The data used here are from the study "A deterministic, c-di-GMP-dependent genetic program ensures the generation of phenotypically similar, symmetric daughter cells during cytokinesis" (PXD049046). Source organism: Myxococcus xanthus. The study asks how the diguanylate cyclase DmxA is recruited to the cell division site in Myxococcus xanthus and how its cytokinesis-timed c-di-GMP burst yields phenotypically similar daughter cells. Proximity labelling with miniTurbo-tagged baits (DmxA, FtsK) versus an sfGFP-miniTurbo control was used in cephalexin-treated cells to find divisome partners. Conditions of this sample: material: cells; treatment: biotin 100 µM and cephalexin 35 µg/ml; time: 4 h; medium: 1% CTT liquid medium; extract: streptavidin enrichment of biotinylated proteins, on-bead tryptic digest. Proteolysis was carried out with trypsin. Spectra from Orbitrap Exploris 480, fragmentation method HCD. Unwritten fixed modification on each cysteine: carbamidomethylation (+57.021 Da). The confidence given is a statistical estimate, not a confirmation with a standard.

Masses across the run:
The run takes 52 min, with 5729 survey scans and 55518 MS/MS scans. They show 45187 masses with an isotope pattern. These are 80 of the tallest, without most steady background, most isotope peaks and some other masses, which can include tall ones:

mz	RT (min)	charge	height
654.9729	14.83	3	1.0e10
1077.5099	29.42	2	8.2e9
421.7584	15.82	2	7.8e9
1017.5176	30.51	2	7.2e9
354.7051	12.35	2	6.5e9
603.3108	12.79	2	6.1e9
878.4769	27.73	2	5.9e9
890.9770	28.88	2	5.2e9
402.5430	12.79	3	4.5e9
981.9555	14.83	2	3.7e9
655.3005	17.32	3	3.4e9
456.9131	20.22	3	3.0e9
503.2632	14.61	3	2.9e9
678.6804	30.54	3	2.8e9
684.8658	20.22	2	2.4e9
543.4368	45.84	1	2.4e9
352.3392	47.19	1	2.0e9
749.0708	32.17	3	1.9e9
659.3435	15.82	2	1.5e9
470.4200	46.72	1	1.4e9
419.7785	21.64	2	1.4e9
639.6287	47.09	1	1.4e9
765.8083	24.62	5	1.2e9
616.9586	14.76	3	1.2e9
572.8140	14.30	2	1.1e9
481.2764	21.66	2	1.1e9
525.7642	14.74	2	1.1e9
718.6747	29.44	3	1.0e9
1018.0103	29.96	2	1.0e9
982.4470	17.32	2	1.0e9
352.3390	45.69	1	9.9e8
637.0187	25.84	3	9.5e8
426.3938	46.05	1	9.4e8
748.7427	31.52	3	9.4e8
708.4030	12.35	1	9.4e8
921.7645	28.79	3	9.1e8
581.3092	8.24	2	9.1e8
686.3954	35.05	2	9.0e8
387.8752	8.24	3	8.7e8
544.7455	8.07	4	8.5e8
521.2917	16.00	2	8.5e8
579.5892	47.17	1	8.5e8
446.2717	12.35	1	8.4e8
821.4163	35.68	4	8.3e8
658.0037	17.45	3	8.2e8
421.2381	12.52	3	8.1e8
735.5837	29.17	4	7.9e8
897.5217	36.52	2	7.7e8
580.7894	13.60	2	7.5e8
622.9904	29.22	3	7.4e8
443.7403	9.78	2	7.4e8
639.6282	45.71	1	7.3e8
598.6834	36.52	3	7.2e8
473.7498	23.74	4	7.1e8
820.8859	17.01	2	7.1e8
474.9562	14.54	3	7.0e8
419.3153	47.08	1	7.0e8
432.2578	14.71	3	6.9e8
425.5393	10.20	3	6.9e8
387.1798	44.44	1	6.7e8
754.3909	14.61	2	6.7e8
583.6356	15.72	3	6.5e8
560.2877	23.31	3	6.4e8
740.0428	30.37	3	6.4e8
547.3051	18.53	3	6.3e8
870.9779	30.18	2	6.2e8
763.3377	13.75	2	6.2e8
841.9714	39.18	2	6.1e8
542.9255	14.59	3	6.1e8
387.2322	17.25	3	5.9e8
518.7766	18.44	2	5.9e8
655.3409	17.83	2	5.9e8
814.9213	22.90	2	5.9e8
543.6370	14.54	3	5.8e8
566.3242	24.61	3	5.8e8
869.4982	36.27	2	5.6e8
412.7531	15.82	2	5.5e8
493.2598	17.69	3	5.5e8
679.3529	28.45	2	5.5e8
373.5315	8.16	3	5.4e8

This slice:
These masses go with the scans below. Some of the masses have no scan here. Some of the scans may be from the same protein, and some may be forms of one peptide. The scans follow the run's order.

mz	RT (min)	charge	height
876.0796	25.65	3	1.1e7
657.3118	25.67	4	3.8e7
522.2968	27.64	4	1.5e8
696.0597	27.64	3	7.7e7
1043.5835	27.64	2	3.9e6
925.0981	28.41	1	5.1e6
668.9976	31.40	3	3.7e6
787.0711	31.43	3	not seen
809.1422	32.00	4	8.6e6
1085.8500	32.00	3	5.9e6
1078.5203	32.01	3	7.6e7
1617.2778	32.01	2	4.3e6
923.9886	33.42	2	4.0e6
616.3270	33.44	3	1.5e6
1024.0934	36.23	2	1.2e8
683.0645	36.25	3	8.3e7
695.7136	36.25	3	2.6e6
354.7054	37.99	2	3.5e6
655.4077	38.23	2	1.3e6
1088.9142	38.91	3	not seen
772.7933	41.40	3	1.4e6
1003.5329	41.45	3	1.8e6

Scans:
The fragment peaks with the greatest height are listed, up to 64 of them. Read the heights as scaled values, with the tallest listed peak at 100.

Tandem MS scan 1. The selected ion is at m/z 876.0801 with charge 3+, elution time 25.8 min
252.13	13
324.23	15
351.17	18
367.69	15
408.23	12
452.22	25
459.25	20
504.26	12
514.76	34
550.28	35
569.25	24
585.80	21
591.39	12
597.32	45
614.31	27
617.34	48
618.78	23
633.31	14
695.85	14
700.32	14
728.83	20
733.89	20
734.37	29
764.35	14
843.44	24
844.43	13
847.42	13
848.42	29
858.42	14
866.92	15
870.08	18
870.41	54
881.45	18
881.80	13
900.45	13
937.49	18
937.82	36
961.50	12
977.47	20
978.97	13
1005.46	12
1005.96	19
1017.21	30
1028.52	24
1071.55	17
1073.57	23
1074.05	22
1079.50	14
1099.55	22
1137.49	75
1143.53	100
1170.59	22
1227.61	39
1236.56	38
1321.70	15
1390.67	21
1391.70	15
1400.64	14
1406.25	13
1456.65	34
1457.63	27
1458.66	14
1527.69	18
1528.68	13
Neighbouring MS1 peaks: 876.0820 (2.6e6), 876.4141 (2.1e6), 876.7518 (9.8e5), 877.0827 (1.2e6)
Fragment assignments: 597.32 y5 | 734.37 y6 +H | 367.69 y6²⁺ | 848.42 y7 +N | 977.47 y8 +E | 1137.49 y9 +C | 569.25 y9²⁺ | 1236.56 y10 +V | 618.78 y10²⁺ | 700.32 y11²⁺ +Y | 1456.65 y12 +G | 728.83 y12²⁺ | 1527.69 y13 +A | 764.35 y13²⁺ | 1005.46 y18²⁺ | 504.26 b4 | 617.34 b5 +L | 843.44 b7 +PE | 900.45 b8 +G | 1028.52 b9 +Q | 514.76 b9²⁺ | 1099.55 b10 +A | 550.28 b10²⁺ | 1170.59 b11 +A | 585.80 b11²⁺ | 1227.61 b12 +G | 614.31 b12²⁺ | 1390.67 b13 +Y | 695.85 b13²⁺ | 1079.50 b20²⁺ | 452.22 y3-NH3 | 870.08 parent-H2O³⁺ | 870.41 parent-NH3³⁺ | 1005.96 y18²⁺ iso1
Sequence: FRAELPEGQAAGYVCENHGAFFR
Reliability: near certain, 99%

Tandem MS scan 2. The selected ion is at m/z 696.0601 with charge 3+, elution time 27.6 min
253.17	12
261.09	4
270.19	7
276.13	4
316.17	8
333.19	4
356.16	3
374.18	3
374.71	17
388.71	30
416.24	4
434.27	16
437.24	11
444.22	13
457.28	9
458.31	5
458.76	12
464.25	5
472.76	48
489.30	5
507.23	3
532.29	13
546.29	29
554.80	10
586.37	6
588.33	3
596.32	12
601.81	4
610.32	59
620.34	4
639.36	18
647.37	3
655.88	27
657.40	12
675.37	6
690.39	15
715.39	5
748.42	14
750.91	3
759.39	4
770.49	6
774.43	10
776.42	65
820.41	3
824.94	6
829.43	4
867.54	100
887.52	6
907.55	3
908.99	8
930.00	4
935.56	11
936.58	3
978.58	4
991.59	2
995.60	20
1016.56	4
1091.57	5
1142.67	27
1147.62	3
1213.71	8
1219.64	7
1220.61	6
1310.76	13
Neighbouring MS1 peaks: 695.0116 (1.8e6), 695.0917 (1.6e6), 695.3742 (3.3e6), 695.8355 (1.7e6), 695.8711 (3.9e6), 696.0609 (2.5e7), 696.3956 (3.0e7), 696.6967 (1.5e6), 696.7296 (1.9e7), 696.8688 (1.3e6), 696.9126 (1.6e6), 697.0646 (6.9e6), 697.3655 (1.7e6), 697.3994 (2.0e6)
Fragment assignments: 458.31 y4 | 586.37 y5 +Q | 657.40 y6 +A | 770.49 y7 +L | 867.54 y8 +P | 434.27 y8²⁺ | 995.60 y9 +Q | 1142.67 y10 +F | 1213.71 y11 +A | 1310.76 y12 +P | 655.88 y12²⁺ | 908.99 y17²⁺ | 270.19 b2 +LR | 639.36 b6 | 776.42 b7 +H | 388.71 b7²⁺ | 437.24 b8²⁺ +P | 472.76 b9²⁺ +A | 1091.57 b10 +F | 546.29 b10²⁺ | 1219.64 b11 +Q | 610.32 b11²⁺ | 715.39 b13²⁺ +PL | 750.91 b14²⁺ +A | 978.58 y9-NH3 | 647.37 y12-NH3²⁺ | 253.17 b2-NH3 | 759.39 b7-NH3 | 464.25 b9-NH3²⁺ | 601.81 b11-NH3²⁺ | 748.42 a7 | 690.39 parent-NH3³⁺ | 276.13 int. FQ | 316.17 int. PAF | 444.22 int. PAFQ | 507.23 int. PSANH
Sequence: LRPSANHPAFQPLAQGLLR
Reliability: near certain, 99%
Another precursor seems to contribute: ELMEIVSGAEALK/2 at m/z 695.37, with 374.18 b3 | 675.37 y7 | 774.43 y8 | 887.52 y9 | 1016.56 y10

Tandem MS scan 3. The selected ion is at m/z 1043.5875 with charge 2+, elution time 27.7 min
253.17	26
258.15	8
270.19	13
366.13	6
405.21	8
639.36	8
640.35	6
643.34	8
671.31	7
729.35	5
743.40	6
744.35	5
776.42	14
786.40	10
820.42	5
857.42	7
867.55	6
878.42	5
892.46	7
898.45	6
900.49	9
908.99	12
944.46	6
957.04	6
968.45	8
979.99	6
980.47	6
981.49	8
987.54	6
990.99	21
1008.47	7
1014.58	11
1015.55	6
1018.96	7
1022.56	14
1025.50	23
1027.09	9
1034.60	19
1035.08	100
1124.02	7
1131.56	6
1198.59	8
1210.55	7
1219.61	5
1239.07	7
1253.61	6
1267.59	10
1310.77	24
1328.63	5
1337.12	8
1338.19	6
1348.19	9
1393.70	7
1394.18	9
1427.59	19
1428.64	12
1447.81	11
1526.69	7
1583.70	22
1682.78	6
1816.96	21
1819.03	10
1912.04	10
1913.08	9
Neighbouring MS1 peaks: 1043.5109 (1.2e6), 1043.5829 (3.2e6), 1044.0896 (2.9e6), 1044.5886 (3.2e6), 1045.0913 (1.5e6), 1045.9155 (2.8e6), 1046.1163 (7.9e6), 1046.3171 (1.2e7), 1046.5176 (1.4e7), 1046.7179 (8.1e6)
Same neutral mass as scan 2, at another charge and at about the same time. Shared peaks include scan 2's b2, b6, b7, b11, y8, y12 and y17²⁺.
Fragment assignments: 867.55 y8 | 1310.77 y12 | 1447.81 y13 +H | 1816.96 y17 | 908.99 y17²⁺ | 270.19 b2 +LR | 639.36 b6 | 776.42 b7 +H | 1219.61 b11 | 1912.04 b18 | 900.49 y17-NH3²⁺ | 253.17 b2-NH3 | 1034.60 parent-H2O²⁺ | 1035.08 parent-NH3²⁺
Sequence: LRPSANHPAFQPLAQGLLR
Reliability: very likely, 90%

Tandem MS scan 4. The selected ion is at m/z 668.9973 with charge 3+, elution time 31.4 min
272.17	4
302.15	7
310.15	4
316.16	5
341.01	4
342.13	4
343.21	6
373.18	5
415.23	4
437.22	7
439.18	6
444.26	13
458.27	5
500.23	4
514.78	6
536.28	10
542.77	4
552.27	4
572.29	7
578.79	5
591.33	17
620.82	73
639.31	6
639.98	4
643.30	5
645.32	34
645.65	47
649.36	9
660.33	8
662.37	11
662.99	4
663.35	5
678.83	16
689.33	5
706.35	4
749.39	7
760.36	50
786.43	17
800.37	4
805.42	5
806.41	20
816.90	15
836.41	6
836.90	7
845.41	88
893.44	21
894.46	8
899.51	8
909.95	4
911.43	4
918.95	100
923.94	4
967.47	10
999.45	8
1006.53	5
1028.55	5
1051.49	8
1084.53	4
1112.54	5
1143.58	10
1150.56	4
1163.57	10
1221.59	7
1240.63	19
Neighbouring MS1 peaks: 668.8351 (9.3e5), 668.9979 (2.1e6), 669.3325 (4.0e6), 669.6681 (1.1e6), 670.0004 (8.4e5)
Fragment assignments: 272.17 y2 +PR | 343.21 y3 +A | 444.26 y4 +T | 591.33 y5 +F | 662.37 y6 +A | 749.39 y7 +S | 806.41 y8 +G | 893.44 y9 +S | 1006.53 y10 +L | 643.30 y12²⁺ +E[Cation:Na]Q | 678.83 y13²⁺ +A | 760.36 y14²⁺ +Y | 816.90 y15²⁺ +L | 845.41 y16²⁺ +G | 918.95 y17²⁺ +F | 967.47 y18²⁺ +P | 645.32 y18³⁺ | 316.16 b3 +APF | 373.18 b4 +G | 999.45 b9 | 1112.54 b10 +L | 836.41 y16-H2O²⁺ | 836.90 y16-NH3²⁺ | 909.95 y17-H2O²⁺ | 662.99 parent-H2O³⁺ | 302.15 int. PFG | 415.23 int. PFGL | 645.65 y18³⁺ iso1
Sequence: APFGLYAEQLSGSAFTAPR with a sodium ion in place of a proton (+21.982 Da) (unlocalised)
Reliability: very likely, 90%

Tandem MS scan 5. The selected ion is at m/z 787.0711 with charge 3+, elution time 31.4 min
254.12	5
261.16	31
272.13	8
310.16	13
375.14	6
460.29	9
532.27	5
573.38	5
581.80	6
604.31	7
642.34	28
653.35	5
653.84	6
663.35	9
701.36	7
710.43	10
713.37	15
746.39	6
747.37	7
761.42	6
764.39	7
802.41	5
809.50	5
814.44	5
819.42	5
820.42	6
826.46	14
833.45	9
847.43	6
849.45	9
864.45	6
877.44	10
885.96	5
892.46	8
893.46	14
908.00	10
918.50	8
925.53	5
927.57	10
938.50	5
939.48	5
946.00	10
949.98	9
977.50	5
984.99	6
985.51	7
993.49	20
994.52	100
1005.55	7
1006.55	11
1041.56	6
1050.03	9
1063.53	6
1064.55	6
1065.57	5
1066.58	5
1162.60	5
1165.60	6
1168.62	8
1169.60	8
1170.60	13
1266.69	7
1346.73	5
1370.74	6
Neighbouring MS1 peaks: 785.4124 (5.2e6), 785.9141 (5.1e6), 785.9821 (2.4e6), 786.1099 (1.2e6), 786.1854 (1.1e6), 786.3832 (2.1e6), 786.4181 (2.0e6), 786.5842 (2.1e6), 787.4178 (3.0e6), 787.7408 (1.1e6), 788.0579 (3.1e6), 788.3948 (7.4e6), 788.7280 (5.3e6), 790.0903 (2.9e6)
Fragment assignments: 460.29 y4 | 573.38 y5 +L | 710.43 y6 +H | 809.50 y7 +V | 764.39 y13²⁺ | 885.96 y15²⁺ +DQ | 949.98 y17²⁺ +GA | 993.49 y18²⁺ +S | 1050.03 y19²⁺ +I | 261.16 b2 +IF | 819.42 y14-H2O²⁺ | 877.44 y15-NH3²⁺ | 984.99 y18-NH3²⁺
Sequence: IFISGADQDFNENVVHLTLAR
Reliability: very likely, 90%
Another precursor seems to contribute: DMQPPLSAGPEAGWVLAPGFHGK/3 at m/z 788.06, with 375.14 b3 | 642.34 y6 | 713.37 y7 | 826.46 y8 | 925.53 y9

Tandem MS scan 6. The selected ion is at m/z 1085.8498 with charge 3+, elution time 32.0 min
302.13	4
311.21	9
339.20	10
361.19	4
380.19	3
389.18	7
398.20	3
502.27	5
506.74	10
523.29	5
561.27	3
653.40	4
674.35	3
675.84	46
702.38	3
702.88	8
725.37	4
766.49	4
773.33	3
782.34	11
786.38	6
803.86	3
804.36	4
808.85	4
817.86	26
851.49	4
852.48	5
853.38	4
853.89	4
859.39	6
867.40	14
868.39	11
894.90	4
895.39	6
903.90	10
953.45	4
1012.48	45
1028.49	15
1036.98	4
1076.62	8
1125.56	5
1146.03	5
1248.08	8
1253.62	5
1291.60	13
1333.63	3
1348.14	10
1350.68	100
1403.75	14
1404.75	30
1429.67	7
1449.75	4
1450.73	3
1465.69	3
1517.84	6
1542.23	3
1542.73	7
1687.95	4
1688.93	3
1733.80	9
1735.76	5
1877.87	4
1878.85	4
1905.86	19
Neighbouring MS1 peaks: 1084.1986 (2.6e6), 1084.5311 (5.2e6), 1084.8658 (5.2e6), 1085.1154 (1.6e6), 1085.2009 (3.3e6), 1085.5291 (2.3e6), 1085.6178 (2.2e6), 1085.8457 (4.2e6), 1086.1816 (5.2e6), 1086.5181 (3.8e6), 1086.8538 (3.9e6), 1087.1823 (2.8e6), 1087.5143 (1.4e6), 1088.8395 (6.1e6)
Fragment assignments: 786.38 y7 | 1012.48 y9 +PE | 506.74 y9²⁺ | 1125.56 y10 +L | 1253.62 y12 +GA | 1350.68 y13 +P | 675.84 y13²⁺ | 1449.75 y14 +V | 725.37 y14²⁺ | 1146.03 y22²⁺ | 1248.08 y24²⁺ +GF | 1291.60 y25²⁺ +S | 1348.14 y26²⁺ +L | 1429.67 y27²⁺ +Y | 1542.23 y30²⁺ +PGA | 1028.49 y30³⁺ | 398.20 b5 | 561.27 b6 +Y | 674.35 b7 +L | 1735.76 b17 | 1905.86 b19 +AV | 380.19 b5-H2O | 1877.87 a19 | 302.13 int. ATE | 339.20 int. PGAL | 389.18 int. PGAY | 502.27 int. PGAYL | 1542.73 y30²⁺ iso1
Sequence: TAPGAYLSGFGNEFATEAVPGALPEGQNSPQR, carrying a sodium ion in place of a proton (+21.982 Da) at an undetermined site
Reliability: toss-up, 40%

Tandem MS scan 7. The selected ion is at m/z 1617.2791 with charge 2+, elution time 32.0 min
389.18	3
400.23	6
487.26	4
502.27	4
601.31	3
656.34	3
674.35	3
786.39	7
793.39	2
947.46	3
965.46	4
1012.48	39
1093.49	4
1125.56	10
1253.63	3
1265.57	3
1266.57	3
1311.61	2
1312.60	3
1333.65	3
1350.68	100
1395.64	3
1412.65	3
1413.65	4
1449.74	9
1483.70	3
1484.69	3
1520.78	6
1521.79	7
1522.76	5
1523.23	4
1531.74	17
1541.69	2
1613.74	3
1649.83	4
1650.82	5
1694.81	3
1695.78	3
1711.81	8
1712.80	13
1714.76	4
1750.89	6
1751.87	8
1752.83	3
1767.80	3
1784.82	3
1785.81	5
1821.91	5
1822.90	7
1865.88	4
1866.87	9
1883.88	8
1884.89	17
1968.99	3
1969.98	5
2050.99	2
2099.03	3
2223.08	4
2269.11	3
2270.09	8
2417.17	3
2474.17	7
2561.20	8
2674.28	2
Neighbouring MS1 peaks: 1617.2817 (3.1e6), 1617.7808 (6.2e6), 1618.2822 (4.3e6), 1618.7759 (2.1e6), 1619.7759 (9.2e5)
Fragment assignments: 400.23 y3 +PQR | 487.26 y4 +S | 601.31 y5 +N | 786.39 y7 +GQ | 1012.48 y9 +PE | 1125.56 y10 +L | 1253.63 y12 +GA | 1350.68 y13 +P | 1449.74 y14 +V | 1520.78 y15 +A | 1649.83 y16 +E | 1750.89 y17 +T | 1821.91 y18 +A | 1968.99 y19 +F | 2269.11 y22 +GNE | 674.35 b7 | 965.46 b10 +SGF | 1265.57 b13 +GNE | 1412.65 b14 +F | 1483.70 b15 +A | 1784.82 b18 +TEA | 1883.88 b19 +V | 1333.65 y13-NH3 | 656.34 b7-H2O | 947.46 b10-H2O | 1695.78 b17-H2O | 1767.80 b18-NH3 | 1865.88 b19-H2O | 1866.87 b19-NH3 | 389.18 int. PGAY | 502.27 int. PGAYL | 1266.57 b13 iso1 | 1413.65 b14 iso1 | 1484.69 b15 iso1 | 1521.79 y15 iso1 | 1785.81 b18 iso1 | 1822.90 y18 iso1 | 1884.89 b19 iso1 | 1969.98 y19 iso1
Sequence: TAPGAYLSGFGNEFATEAVPGALPEGQNSPQR
Reliability: near certain, 99%

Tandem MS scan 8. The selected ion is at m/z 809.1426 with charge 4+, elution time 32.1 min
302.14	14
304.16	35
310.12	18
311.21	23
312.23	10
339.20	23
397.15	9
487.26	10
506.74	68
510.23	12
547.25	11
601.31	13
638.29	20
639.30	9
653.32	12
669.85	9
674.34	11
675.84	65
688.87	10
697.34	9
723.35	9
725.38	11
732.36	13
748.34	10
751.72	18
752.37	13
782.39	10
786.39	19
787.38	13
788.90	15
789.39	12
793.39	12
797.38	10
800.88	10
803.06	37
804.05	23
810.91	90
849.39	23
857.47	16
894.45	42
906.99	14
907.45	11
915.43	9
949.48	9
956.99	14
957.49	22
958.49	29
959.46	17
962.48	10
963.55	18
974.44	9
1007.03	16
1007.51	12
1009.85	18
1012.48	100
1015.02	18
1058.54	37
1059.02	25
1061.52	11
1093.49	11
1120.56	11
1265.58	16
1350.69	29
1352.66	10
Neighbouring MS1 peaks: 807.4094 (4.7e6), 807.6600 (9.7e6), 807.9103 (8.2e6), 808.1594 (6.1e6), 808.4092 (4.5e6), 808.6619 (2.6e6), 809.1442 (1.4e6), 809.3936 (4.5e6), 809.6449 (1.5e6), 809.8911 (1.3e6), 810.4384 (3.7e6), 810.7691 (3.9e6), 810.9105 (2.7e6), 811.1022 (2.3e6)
The same neutral mass as scan 7, at another charge and at about the same time. Shared peaks include scan 7's b13, y4, y5, y7, y9 and y13.
Fragment assignments: 487.26 y4 | 601.31 y5 +N | 786.39 y7 +GQ | 915.43 y8 +E | 1012.48 y9 +P | 506.74 y9²⁺ | 1350.69 y13 | 675.84 y13²⁺ | 725.38 y14²⁺ +V | 1265.58 b13 | 302.14 int. ATE | 339.20 int. PGAL
Sequence: TAPGAYLSGFGNEFATEAVPGALPEGQNSPQR
Reliability: very likely, 90%

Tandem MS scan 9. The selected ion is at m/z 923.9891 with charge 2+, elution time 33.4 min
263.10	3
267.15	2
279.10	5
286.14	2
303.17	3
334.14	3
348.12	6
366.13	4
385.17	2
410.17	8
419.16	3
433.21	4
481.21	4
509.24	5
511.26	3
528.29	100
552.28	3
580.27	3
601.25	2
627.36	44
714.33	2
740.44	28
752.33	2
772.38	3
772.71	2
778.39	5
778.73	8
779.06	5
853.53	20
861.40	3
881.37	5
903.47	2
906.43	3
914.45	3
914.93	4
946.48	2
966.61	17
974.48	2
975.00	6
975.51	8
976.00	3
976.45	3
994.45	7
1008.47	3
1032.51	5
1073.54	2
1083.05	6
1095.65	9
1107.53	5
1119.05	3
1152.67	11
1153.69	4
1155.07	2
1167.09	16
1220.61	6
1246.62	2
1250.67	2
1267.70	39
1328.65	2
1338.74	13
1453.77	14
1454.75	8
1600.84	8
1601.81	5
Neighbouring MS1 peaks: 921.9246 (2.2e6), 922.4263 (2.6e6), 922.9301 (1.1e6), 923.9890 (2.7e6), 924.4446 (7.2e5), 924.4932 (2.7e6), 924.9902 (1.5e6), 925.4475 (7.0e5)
Fragment assignments: 303.17 y3 +AGR | 528.29 y5 +PQ | 627.36 y6 +V | 740.44 y7 +I | 853.53 y8 +L | 966.61 y9 +L | 1095.65 y10 +E | 1152.67 y11 +G | 1267.70 y12 +D | 1338.74 y13 +A | 1453.77 y14 +D | 1600.84 y15 +F | 509.24 b4 | 580.27 b5 +A | 752.33 b7 +DG | 881.37 b8 +E | 994.45 b9 +L | 1107.53 b10 +L | 1220.61 b11 +I | 511.26 y5-NH3 | 1250.67 y12-NH3 | 976.45 b9-H2O | 263.10 int. FD | 334.14 int. FDA | 410.17 int. FFD | 481.21 int. FFDA
Sequence: VFFDADGELLIVPQAGR
Reliability: near certain, 99%

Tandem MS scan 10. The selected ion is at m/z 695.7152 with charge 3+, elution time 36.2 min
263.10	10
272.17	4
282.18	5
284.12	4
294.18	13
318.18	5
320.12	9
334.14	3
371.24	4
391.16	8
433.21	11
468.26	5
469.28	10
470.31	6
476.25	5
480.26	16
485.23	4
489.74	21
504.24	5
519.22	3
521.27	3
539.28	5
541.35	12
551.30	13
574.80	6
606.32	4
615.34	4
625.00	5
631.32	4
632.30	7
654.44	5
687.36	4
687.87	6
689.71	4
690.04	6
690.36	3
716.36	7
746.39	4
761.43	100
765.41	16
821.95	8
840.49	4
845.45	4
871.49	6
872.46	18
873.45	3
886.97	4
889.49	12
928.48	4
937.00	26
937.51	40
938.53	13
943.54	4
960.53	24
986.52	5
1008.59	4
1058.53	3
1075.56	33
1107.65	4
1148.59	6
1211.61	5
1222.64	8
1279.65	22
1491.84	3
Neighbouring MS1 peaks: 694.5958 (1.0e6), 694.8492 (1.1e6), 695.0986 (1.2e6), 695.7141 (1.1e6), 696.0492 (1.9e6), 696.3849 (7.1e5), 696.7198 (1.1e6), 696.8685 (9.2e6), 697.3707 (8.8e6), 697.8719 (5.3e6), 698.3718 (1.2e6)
Fragment assignments: 272.17 y2 +PR | 371.24 y3 +V | 470.31 y4 +V | 541.35 y5 +A | 654.44 y6 +I | 840.49 y8 +GE | 469.28 y9²⁺ +P | 1008.59 y10 +A | 1107.65 y11 +V | 687.36 y13²⁺ +LD[Cation:Ca] | 765.41 y15²⁺ +GV | 821.95 y16²⁺ +L | 937.00 y18²⁺ +TE | 625.00 y18³⁺ | 986.52 y19²⁺ +V | 1148.59 b11 | 928.48 y18-NH3²⁺ | 689.71 parent-H2O³⁺ | 690.04 parent-NH3³⁺ | 284.12 int. PGE
Sequence: LVTELGVLDVAPGEIAVVPR with a calcium ion in place of two protons (+37.947 Da) (unlocalised)
Reliability: very likely, 90%

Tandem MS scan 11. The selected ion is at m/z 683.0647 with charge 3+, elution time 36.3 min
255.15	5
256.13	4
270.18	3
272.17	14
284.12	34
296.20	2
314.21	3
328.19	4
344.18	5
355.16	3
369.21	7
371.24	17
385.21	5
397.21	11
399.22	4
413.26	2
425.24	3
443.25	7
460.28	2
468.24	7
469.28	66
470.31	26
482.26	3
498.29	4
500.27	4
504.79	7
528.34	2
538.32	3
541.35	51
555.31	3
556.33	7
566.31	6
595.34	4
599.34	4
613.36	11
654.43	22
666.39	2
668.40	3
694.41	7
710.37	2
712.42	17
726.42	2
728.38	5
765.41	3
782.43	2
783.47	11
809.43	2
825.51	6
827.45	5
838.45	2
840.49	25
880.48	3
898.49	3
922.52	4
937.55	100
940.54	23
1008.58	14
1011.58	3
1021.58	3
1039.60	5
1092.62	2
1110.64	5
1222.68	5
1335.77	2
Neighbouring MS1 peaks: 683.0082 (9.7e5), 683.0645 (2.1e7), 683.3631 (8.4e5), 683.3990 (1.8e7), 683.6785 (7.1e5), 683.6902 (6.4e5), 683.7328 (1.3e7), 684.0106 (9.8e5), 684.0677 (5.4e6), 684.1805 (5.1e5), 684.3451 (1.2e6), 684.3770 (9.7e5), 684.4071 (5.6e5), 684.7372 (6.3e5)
Relative to scan 10, this peptide measures about 37.95 Da lighter. Shared peaks include that scan's y2, y3, y4, y5, y6, y8, y9²⁺ and y10. Moved by the same mass: scan 10's b11 to 1110.64.
Fragment assignments: 272.17 y2 +PR | 371.24 y3 +V | 470.31 y4 +V | 541.35 y5 +A | 654.43 y6 +I | 783.47 y7 +E | 840.49 y8 +G | 937.55 y9 +P | 469.28 y9²⁺ | 1008.58 y10 +A | 504.79 y10²⁺ | 1222.68 y12 +DV | 1335.77 y13 +L | 314.21 b3 +LVT | 443.25 b4 +E | 556.33 b5 +L | 613.36 b6 +G | 712.42 b7 +V | 825.51 b8 +L | 940.54 b9 +D | 1039.60 b10 +V | 1110.64 b11 +A | 255.15 y2-NH3 | 460.28 y9-H2O²⁺ | 296.20 b3-H2O | 425.24 b4-H2O | 538.32 b5-H2O | 595.34 b6-H2O | 694.41 b7-H2O | 922.52 b9-H2O | 1021.58 b10-H2O | 1092.62 b11-H2O | 528.34 a5 | 270.18 int. LGV | 284.12 int. PGE | 328.19 int. VLD | 344.18 int. TEL | 355.16 int. APGE | 385.21 int. GVLD | 397.21 int. PGEI | 399.22 int. ELGV | 468.24 int. PGEIA
Sequence: LVTELGVLDVAPGEIAVVPR
Reliability: near certain, 99%

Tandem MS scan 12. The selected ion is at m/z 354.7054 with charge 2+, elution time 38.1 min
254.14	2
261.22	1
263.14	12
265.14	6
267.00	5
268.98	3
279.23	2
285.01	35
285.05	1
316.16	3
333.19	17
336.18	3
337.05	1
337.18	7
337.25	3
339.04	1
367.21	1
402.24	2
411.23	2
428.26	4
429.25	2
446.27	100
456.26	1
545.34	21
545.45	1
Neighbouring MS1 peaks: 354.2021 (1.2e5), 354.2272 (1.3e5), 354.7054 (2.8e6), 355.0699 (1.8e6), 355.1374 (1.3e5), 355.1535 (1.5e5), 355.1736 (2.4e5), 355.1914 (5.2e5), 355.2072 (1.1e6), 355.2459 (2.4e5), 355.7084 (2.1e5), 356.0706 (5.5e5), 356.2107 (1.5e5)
Fragment assignments: none
Sequence: unidentified

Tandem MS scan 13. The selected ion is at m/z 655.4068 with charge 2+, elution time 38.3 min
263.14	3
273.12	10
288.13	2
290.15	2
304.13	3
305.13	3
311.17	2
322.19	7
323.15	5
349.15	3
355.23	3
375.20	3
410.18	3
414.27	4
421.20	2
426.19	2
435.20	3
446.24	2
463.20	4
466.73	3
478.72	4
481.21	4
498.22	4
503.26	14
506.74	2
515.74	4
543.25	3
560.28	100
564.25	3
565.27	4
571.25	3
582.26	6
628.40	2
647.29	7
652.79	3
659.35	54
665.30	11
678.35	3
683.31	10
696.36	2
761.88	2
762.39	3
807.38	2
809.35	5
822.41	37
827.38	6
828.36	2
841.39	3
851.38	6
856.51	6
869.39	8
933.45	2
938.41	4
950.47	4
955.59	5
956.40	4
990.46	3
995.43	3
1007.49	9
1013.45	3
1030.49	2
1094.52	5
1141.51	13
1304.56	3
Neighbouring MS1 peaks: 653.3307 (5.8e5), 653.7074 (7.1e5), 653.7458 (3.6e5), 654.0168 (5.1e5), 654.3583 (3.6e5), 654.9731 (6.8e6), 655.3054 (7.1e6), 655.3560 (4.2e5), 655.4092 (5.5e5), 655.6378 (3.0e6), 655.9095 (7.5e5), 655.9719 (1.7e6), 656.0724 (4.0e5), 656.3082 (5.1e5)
Fragment assignments: 414.27 y4 | 628.40 y6 +LT | 856.51 y8 +DL | 955.59 y9 +V | 355.23 b4
Sequence: AGLLVDLLTPVAK
Reliability: very likely, 90%
Another precursor seems to contribute: NAHSATTWSGQYVGGAEAR/3 at m/z 654.97, with 323.15 b3 | 375.20 y3 | 410.18 b4 | 481.21 b5 | 503.26 y5 | 560.28 y6 | 582.26 b6 | 659.35 y7 | 683.31 b7 | 822.41 y8 | 869.39 b8 | 950.47 y9 | 1007.49 y10 | 1013.45 b10 | 1094.52 y11 | 1141.51 b11 | 1304.56 b12

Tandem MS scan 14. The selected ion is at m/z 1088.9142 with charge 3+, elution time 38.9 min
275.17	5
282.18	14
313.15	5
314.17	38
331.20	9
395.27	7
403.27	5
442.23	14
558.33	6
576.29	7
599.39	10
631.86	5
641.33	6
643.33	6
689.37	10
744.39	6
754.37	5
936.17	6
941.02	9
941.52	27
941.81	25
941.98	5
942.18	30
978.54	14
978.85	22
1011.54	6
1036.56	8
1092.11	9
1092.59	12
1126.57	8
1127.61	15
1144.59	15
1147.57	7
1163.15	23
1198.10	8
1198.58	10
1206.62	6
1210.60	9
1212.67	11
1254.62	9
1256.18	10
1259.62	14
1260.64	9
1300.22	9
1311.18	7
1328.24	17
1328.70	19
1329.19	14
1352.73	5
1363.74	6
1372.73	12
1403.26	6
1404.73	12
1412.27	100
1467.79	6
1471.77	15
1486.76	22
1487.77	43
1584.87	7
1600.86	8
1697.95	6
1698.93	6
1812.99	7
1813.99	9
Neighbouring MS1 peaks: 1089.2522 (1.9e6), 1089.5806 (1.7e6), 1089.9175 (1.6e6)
Fragment assignments: 275.17 y3 +GAK | 403.27 y4 +K | 599.39 y6 +PV | 1144.59 y11 | 1259.62 y12 +D | 1372.73 y13 +L | 1471.77 y14 +V | 1584.87 y15 +I | 1697.95 y16 +L | 1812.99 y17 +D | 1092.11 y21²⁺ | 1127.61 y22²⁺ +A | 1163.15 y23²⁺ +A | 1212.67 y24²⁺ +V | 1256.18 y25²⁺ +S | 1363.74 y28²⁺ +AGS | 1412.27 y29²⁺ +P | 314.17 b3 +DVV | 442.23 b4 +Q | 754.37 b8 | 1126.57 y11-H2O | 1403.26 y29-H2O²⁺ | 1467.79 y30-NH3²⁺ | 1486.76 b30-H2O²⁺ | 313.15 int. PAGS | 1813.99 y17 iso1
Sequence: DVVQPAGSSVAAGTLVDLIVLDSDTNQPVKGAK
Reliability: near certain, 99%

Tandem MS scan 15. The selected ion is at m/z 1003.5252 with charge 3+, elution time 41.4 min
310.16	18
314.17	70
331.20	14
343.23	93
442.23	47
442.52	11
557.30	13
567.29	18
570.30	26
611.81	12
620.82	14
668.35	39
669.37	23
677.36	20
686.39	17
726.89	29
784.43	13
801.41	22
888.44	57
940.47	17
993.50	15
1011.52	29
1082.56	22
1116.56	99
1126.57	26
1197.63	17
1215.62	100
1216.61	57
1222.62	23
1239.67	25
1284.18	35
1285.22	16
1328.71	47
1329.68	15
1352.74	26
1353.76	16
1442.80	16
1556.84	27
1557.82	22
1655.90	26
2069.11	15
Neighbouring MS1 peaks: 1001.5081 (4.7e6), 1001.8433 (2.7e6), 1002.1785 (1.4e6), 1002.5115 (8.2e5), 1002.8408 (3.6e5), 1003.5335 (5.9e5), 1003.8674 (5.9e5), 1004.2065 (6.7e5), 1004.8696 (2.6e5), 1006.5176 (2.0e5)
Relative to scan 14, the neutral mass is about 256.17 Da lighter. Recurring here: that scan's b3 and b4. Shifted by that mass, divided by the ion's charge: scan 14's y13 to 1116.56 (y10 here), y14 to 1215.62 (y11 here), y15 to 1328.71 (y12 here), y17 to 1556.84 (y14 here), y29²⁺ to 1284.18 (y26²⁺ here).
Fragment assignments: 343.23 y3 +PVK | 686.39 y6 +TNQ | 801.41 y7 +D | 888.44 y8 +S | 1116.56 y10 +LD | 1215.62 y11 +V | 1328.71 y12 +I | 1556.84 y14 +DL | 1655.90 y15 +V | 2069.11 y20 | 1284.18 y26²⁺ | 314.17 b3 +DVV | 442.23 b4 +Q | 940.47 b10 | 1011.52 b11 +A | 1082.56 b12 +A | 669.37 y6-NH3 | 1197.63 y11-H2O | 993.50 b11-H2O | 1222.62 b14-H2O
Sequence: DVVQPAGSSVAAGTLVDLIVLDSDTNQPVK
Reliability: very likely, 90%

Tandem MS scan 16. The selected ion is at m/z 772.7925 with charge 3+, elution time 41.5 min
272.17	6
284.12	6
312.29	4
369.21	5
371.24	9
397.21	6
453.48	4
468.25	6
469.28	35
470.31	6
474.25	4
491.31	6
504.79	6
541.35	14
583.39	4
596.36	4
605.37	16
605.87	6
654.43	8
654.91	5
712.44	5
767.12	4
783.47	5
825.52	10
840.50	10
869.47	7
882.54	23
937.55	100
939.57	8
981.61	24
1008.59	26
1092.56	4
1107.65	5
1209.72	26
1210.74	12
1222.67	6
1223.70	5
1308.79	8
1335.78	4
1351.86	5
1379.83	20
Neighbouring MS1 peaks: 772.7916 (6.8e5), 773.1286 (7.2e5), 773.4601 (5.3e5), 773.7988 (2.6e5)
Against scan 11, the neutral mass is about 269.18 Da heavier. The peaks in common include that scan's y7, y8, y9, y9²⁺, y10, y10²⁺, y12 and y13. Moved by the same mass: scan 11's b3 to 583.39 (b5 here), b4 to 712.44 (b6 here), b5 to 825.52 (b7 here), b6 to 882.54 (b8 here), b7 to 981.61 (b9 here).
Fragment assignments: 272.17 y2 +PR | 371.24 y3 +V | 470.31 y4 +V | 541.35 y5 +A | 654.43 y6 +I | 783.47 y7 +E | 840.50 y8 +G | 937.55 y9 +P | 469.28 y9²⁺ | 1008.59 y10 +A | 504.79 y10²⁺ | 1107.65 y11 +V | 1222.67 y12 +D | 1335.78 y13 +L | 583.39 b5 | 712.44 b6 +E | 825.52 b7 +L | 882.54 b8 +G | 981.61 b9 +V | 491.31 b9²⁺ | 1209.72 b11 +LD | 605.37 b11²⁺ | 1308.79 b12 +V | 1379.83 b13 +A | 596.36 b11-H2O²⁺ | 767.12 parent-NH3³⁺ | 284.12 int. PGE | 397.21 int. PGEI | 468.25 int. PGEIA
Sequence: LRLVTELGVLDVAPGEIAVVPR
Reliability: near certain, 99%

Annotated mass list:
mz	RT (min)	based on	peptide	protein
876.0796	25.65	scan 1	FRAELPEGQAAGYVCENHGAFFR	hmgA
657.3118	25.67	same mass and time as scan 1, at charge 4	FRAELPEGQAAGYVCENHGAFFR	hmgA
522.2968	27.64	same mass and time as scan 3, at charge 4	LRPSANHPAFQPLAQGLLR	hmgA
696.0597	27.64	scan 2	LRPSANHPAFQPLAQGLLR	hmgA
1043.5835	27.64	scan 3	LRPSANHPAFQPLAQGLLR	hmgA
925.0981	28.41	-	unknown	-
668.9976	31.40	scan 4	APFGLYAEQLSGSAFTAPR + a sodium ion in place of a proton (+21.982 Da) (site open)	hmgA
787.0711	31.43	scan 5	IFISGADQDFNENVVHLTLAR	Acyl-CoA dehydrogenase family protein (Q1DE63)
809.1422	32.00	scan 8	TAPGAYLSGFGNEFATEAVPGALPEGQNSPQR	hmgA
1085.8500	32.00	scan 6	TAPGAYLSGFGNEFATEAVPGALPEGQNSPQR with a sodium ion in place of a proton (+21.982 Da) (unlocalised) (only a guess)	hmgA, if the peptide is right
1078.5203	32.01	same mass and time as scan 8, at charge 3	TAPGAYLSGFGNEFATEAVPGALPEGQNSPQR	hmgA
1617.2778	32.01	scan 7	TAPGAYLSGFGNEFATEAVPGALPEGQNSPQR	hmgA
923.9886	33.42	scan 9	VFFDADGELLIVPQAGR	hmgA
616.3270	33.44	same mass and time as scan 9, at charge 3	VFFDADGELLIVPQAGR	hmgA
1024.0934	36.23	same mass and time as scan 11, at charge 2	LVTELGVLDVAPGEIAVVPR	hmgA
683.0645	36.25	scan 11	LVTELGVLDVAPGEIAVVPR	hmgA
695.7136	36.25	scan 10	LVTELGVLDVAPGEIAVVPR with a calcium ion in place of two protons (+37.947 Da); the site is not settled	hmgA
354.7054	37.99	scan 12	unknown	-
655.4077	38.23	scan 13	AGLLVDLLTPVAK	Acyl-CoA dehydrogenase family protein (Q1DE63)
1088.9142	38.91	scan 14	DVVQPAGSSVAAGTLVDLIVLDSDTNQPVKGAK	Lipoprotein (Q1CX74)
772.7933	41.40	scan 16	LRLVTELGVLDVAPGEIAVVPR	hmgA
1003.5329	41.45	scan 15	DVVQPAGSSVAAGTLVDLIVLDSDTNQPVK	Lipoprotein (Q1CX74)

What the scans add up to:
- Scans 1, 2, 3, 4, 7, 8, 9, 10, 11 and 16: 7 peptides of Homogentisate 1,2-dioxygenase (hmgA, Q1D8L9). These scans cover residues 9-59, 70-88, 150-188 and 192-214 of its 437 residues. Scan 6 may belong here too.
- Scans 5 and 13: 2 peptides of Acyl-CoA dehydrogenase family protein (MXAN_0797, Q1DE63). These scans cover residues 200-220 and 390-402 of its 602 residues.
- Scans 14 and 15: 2 peptides of Lipoprotein (MXAN_6884, Q1CX74). These scans cover residues 51-83 of its 178 residues.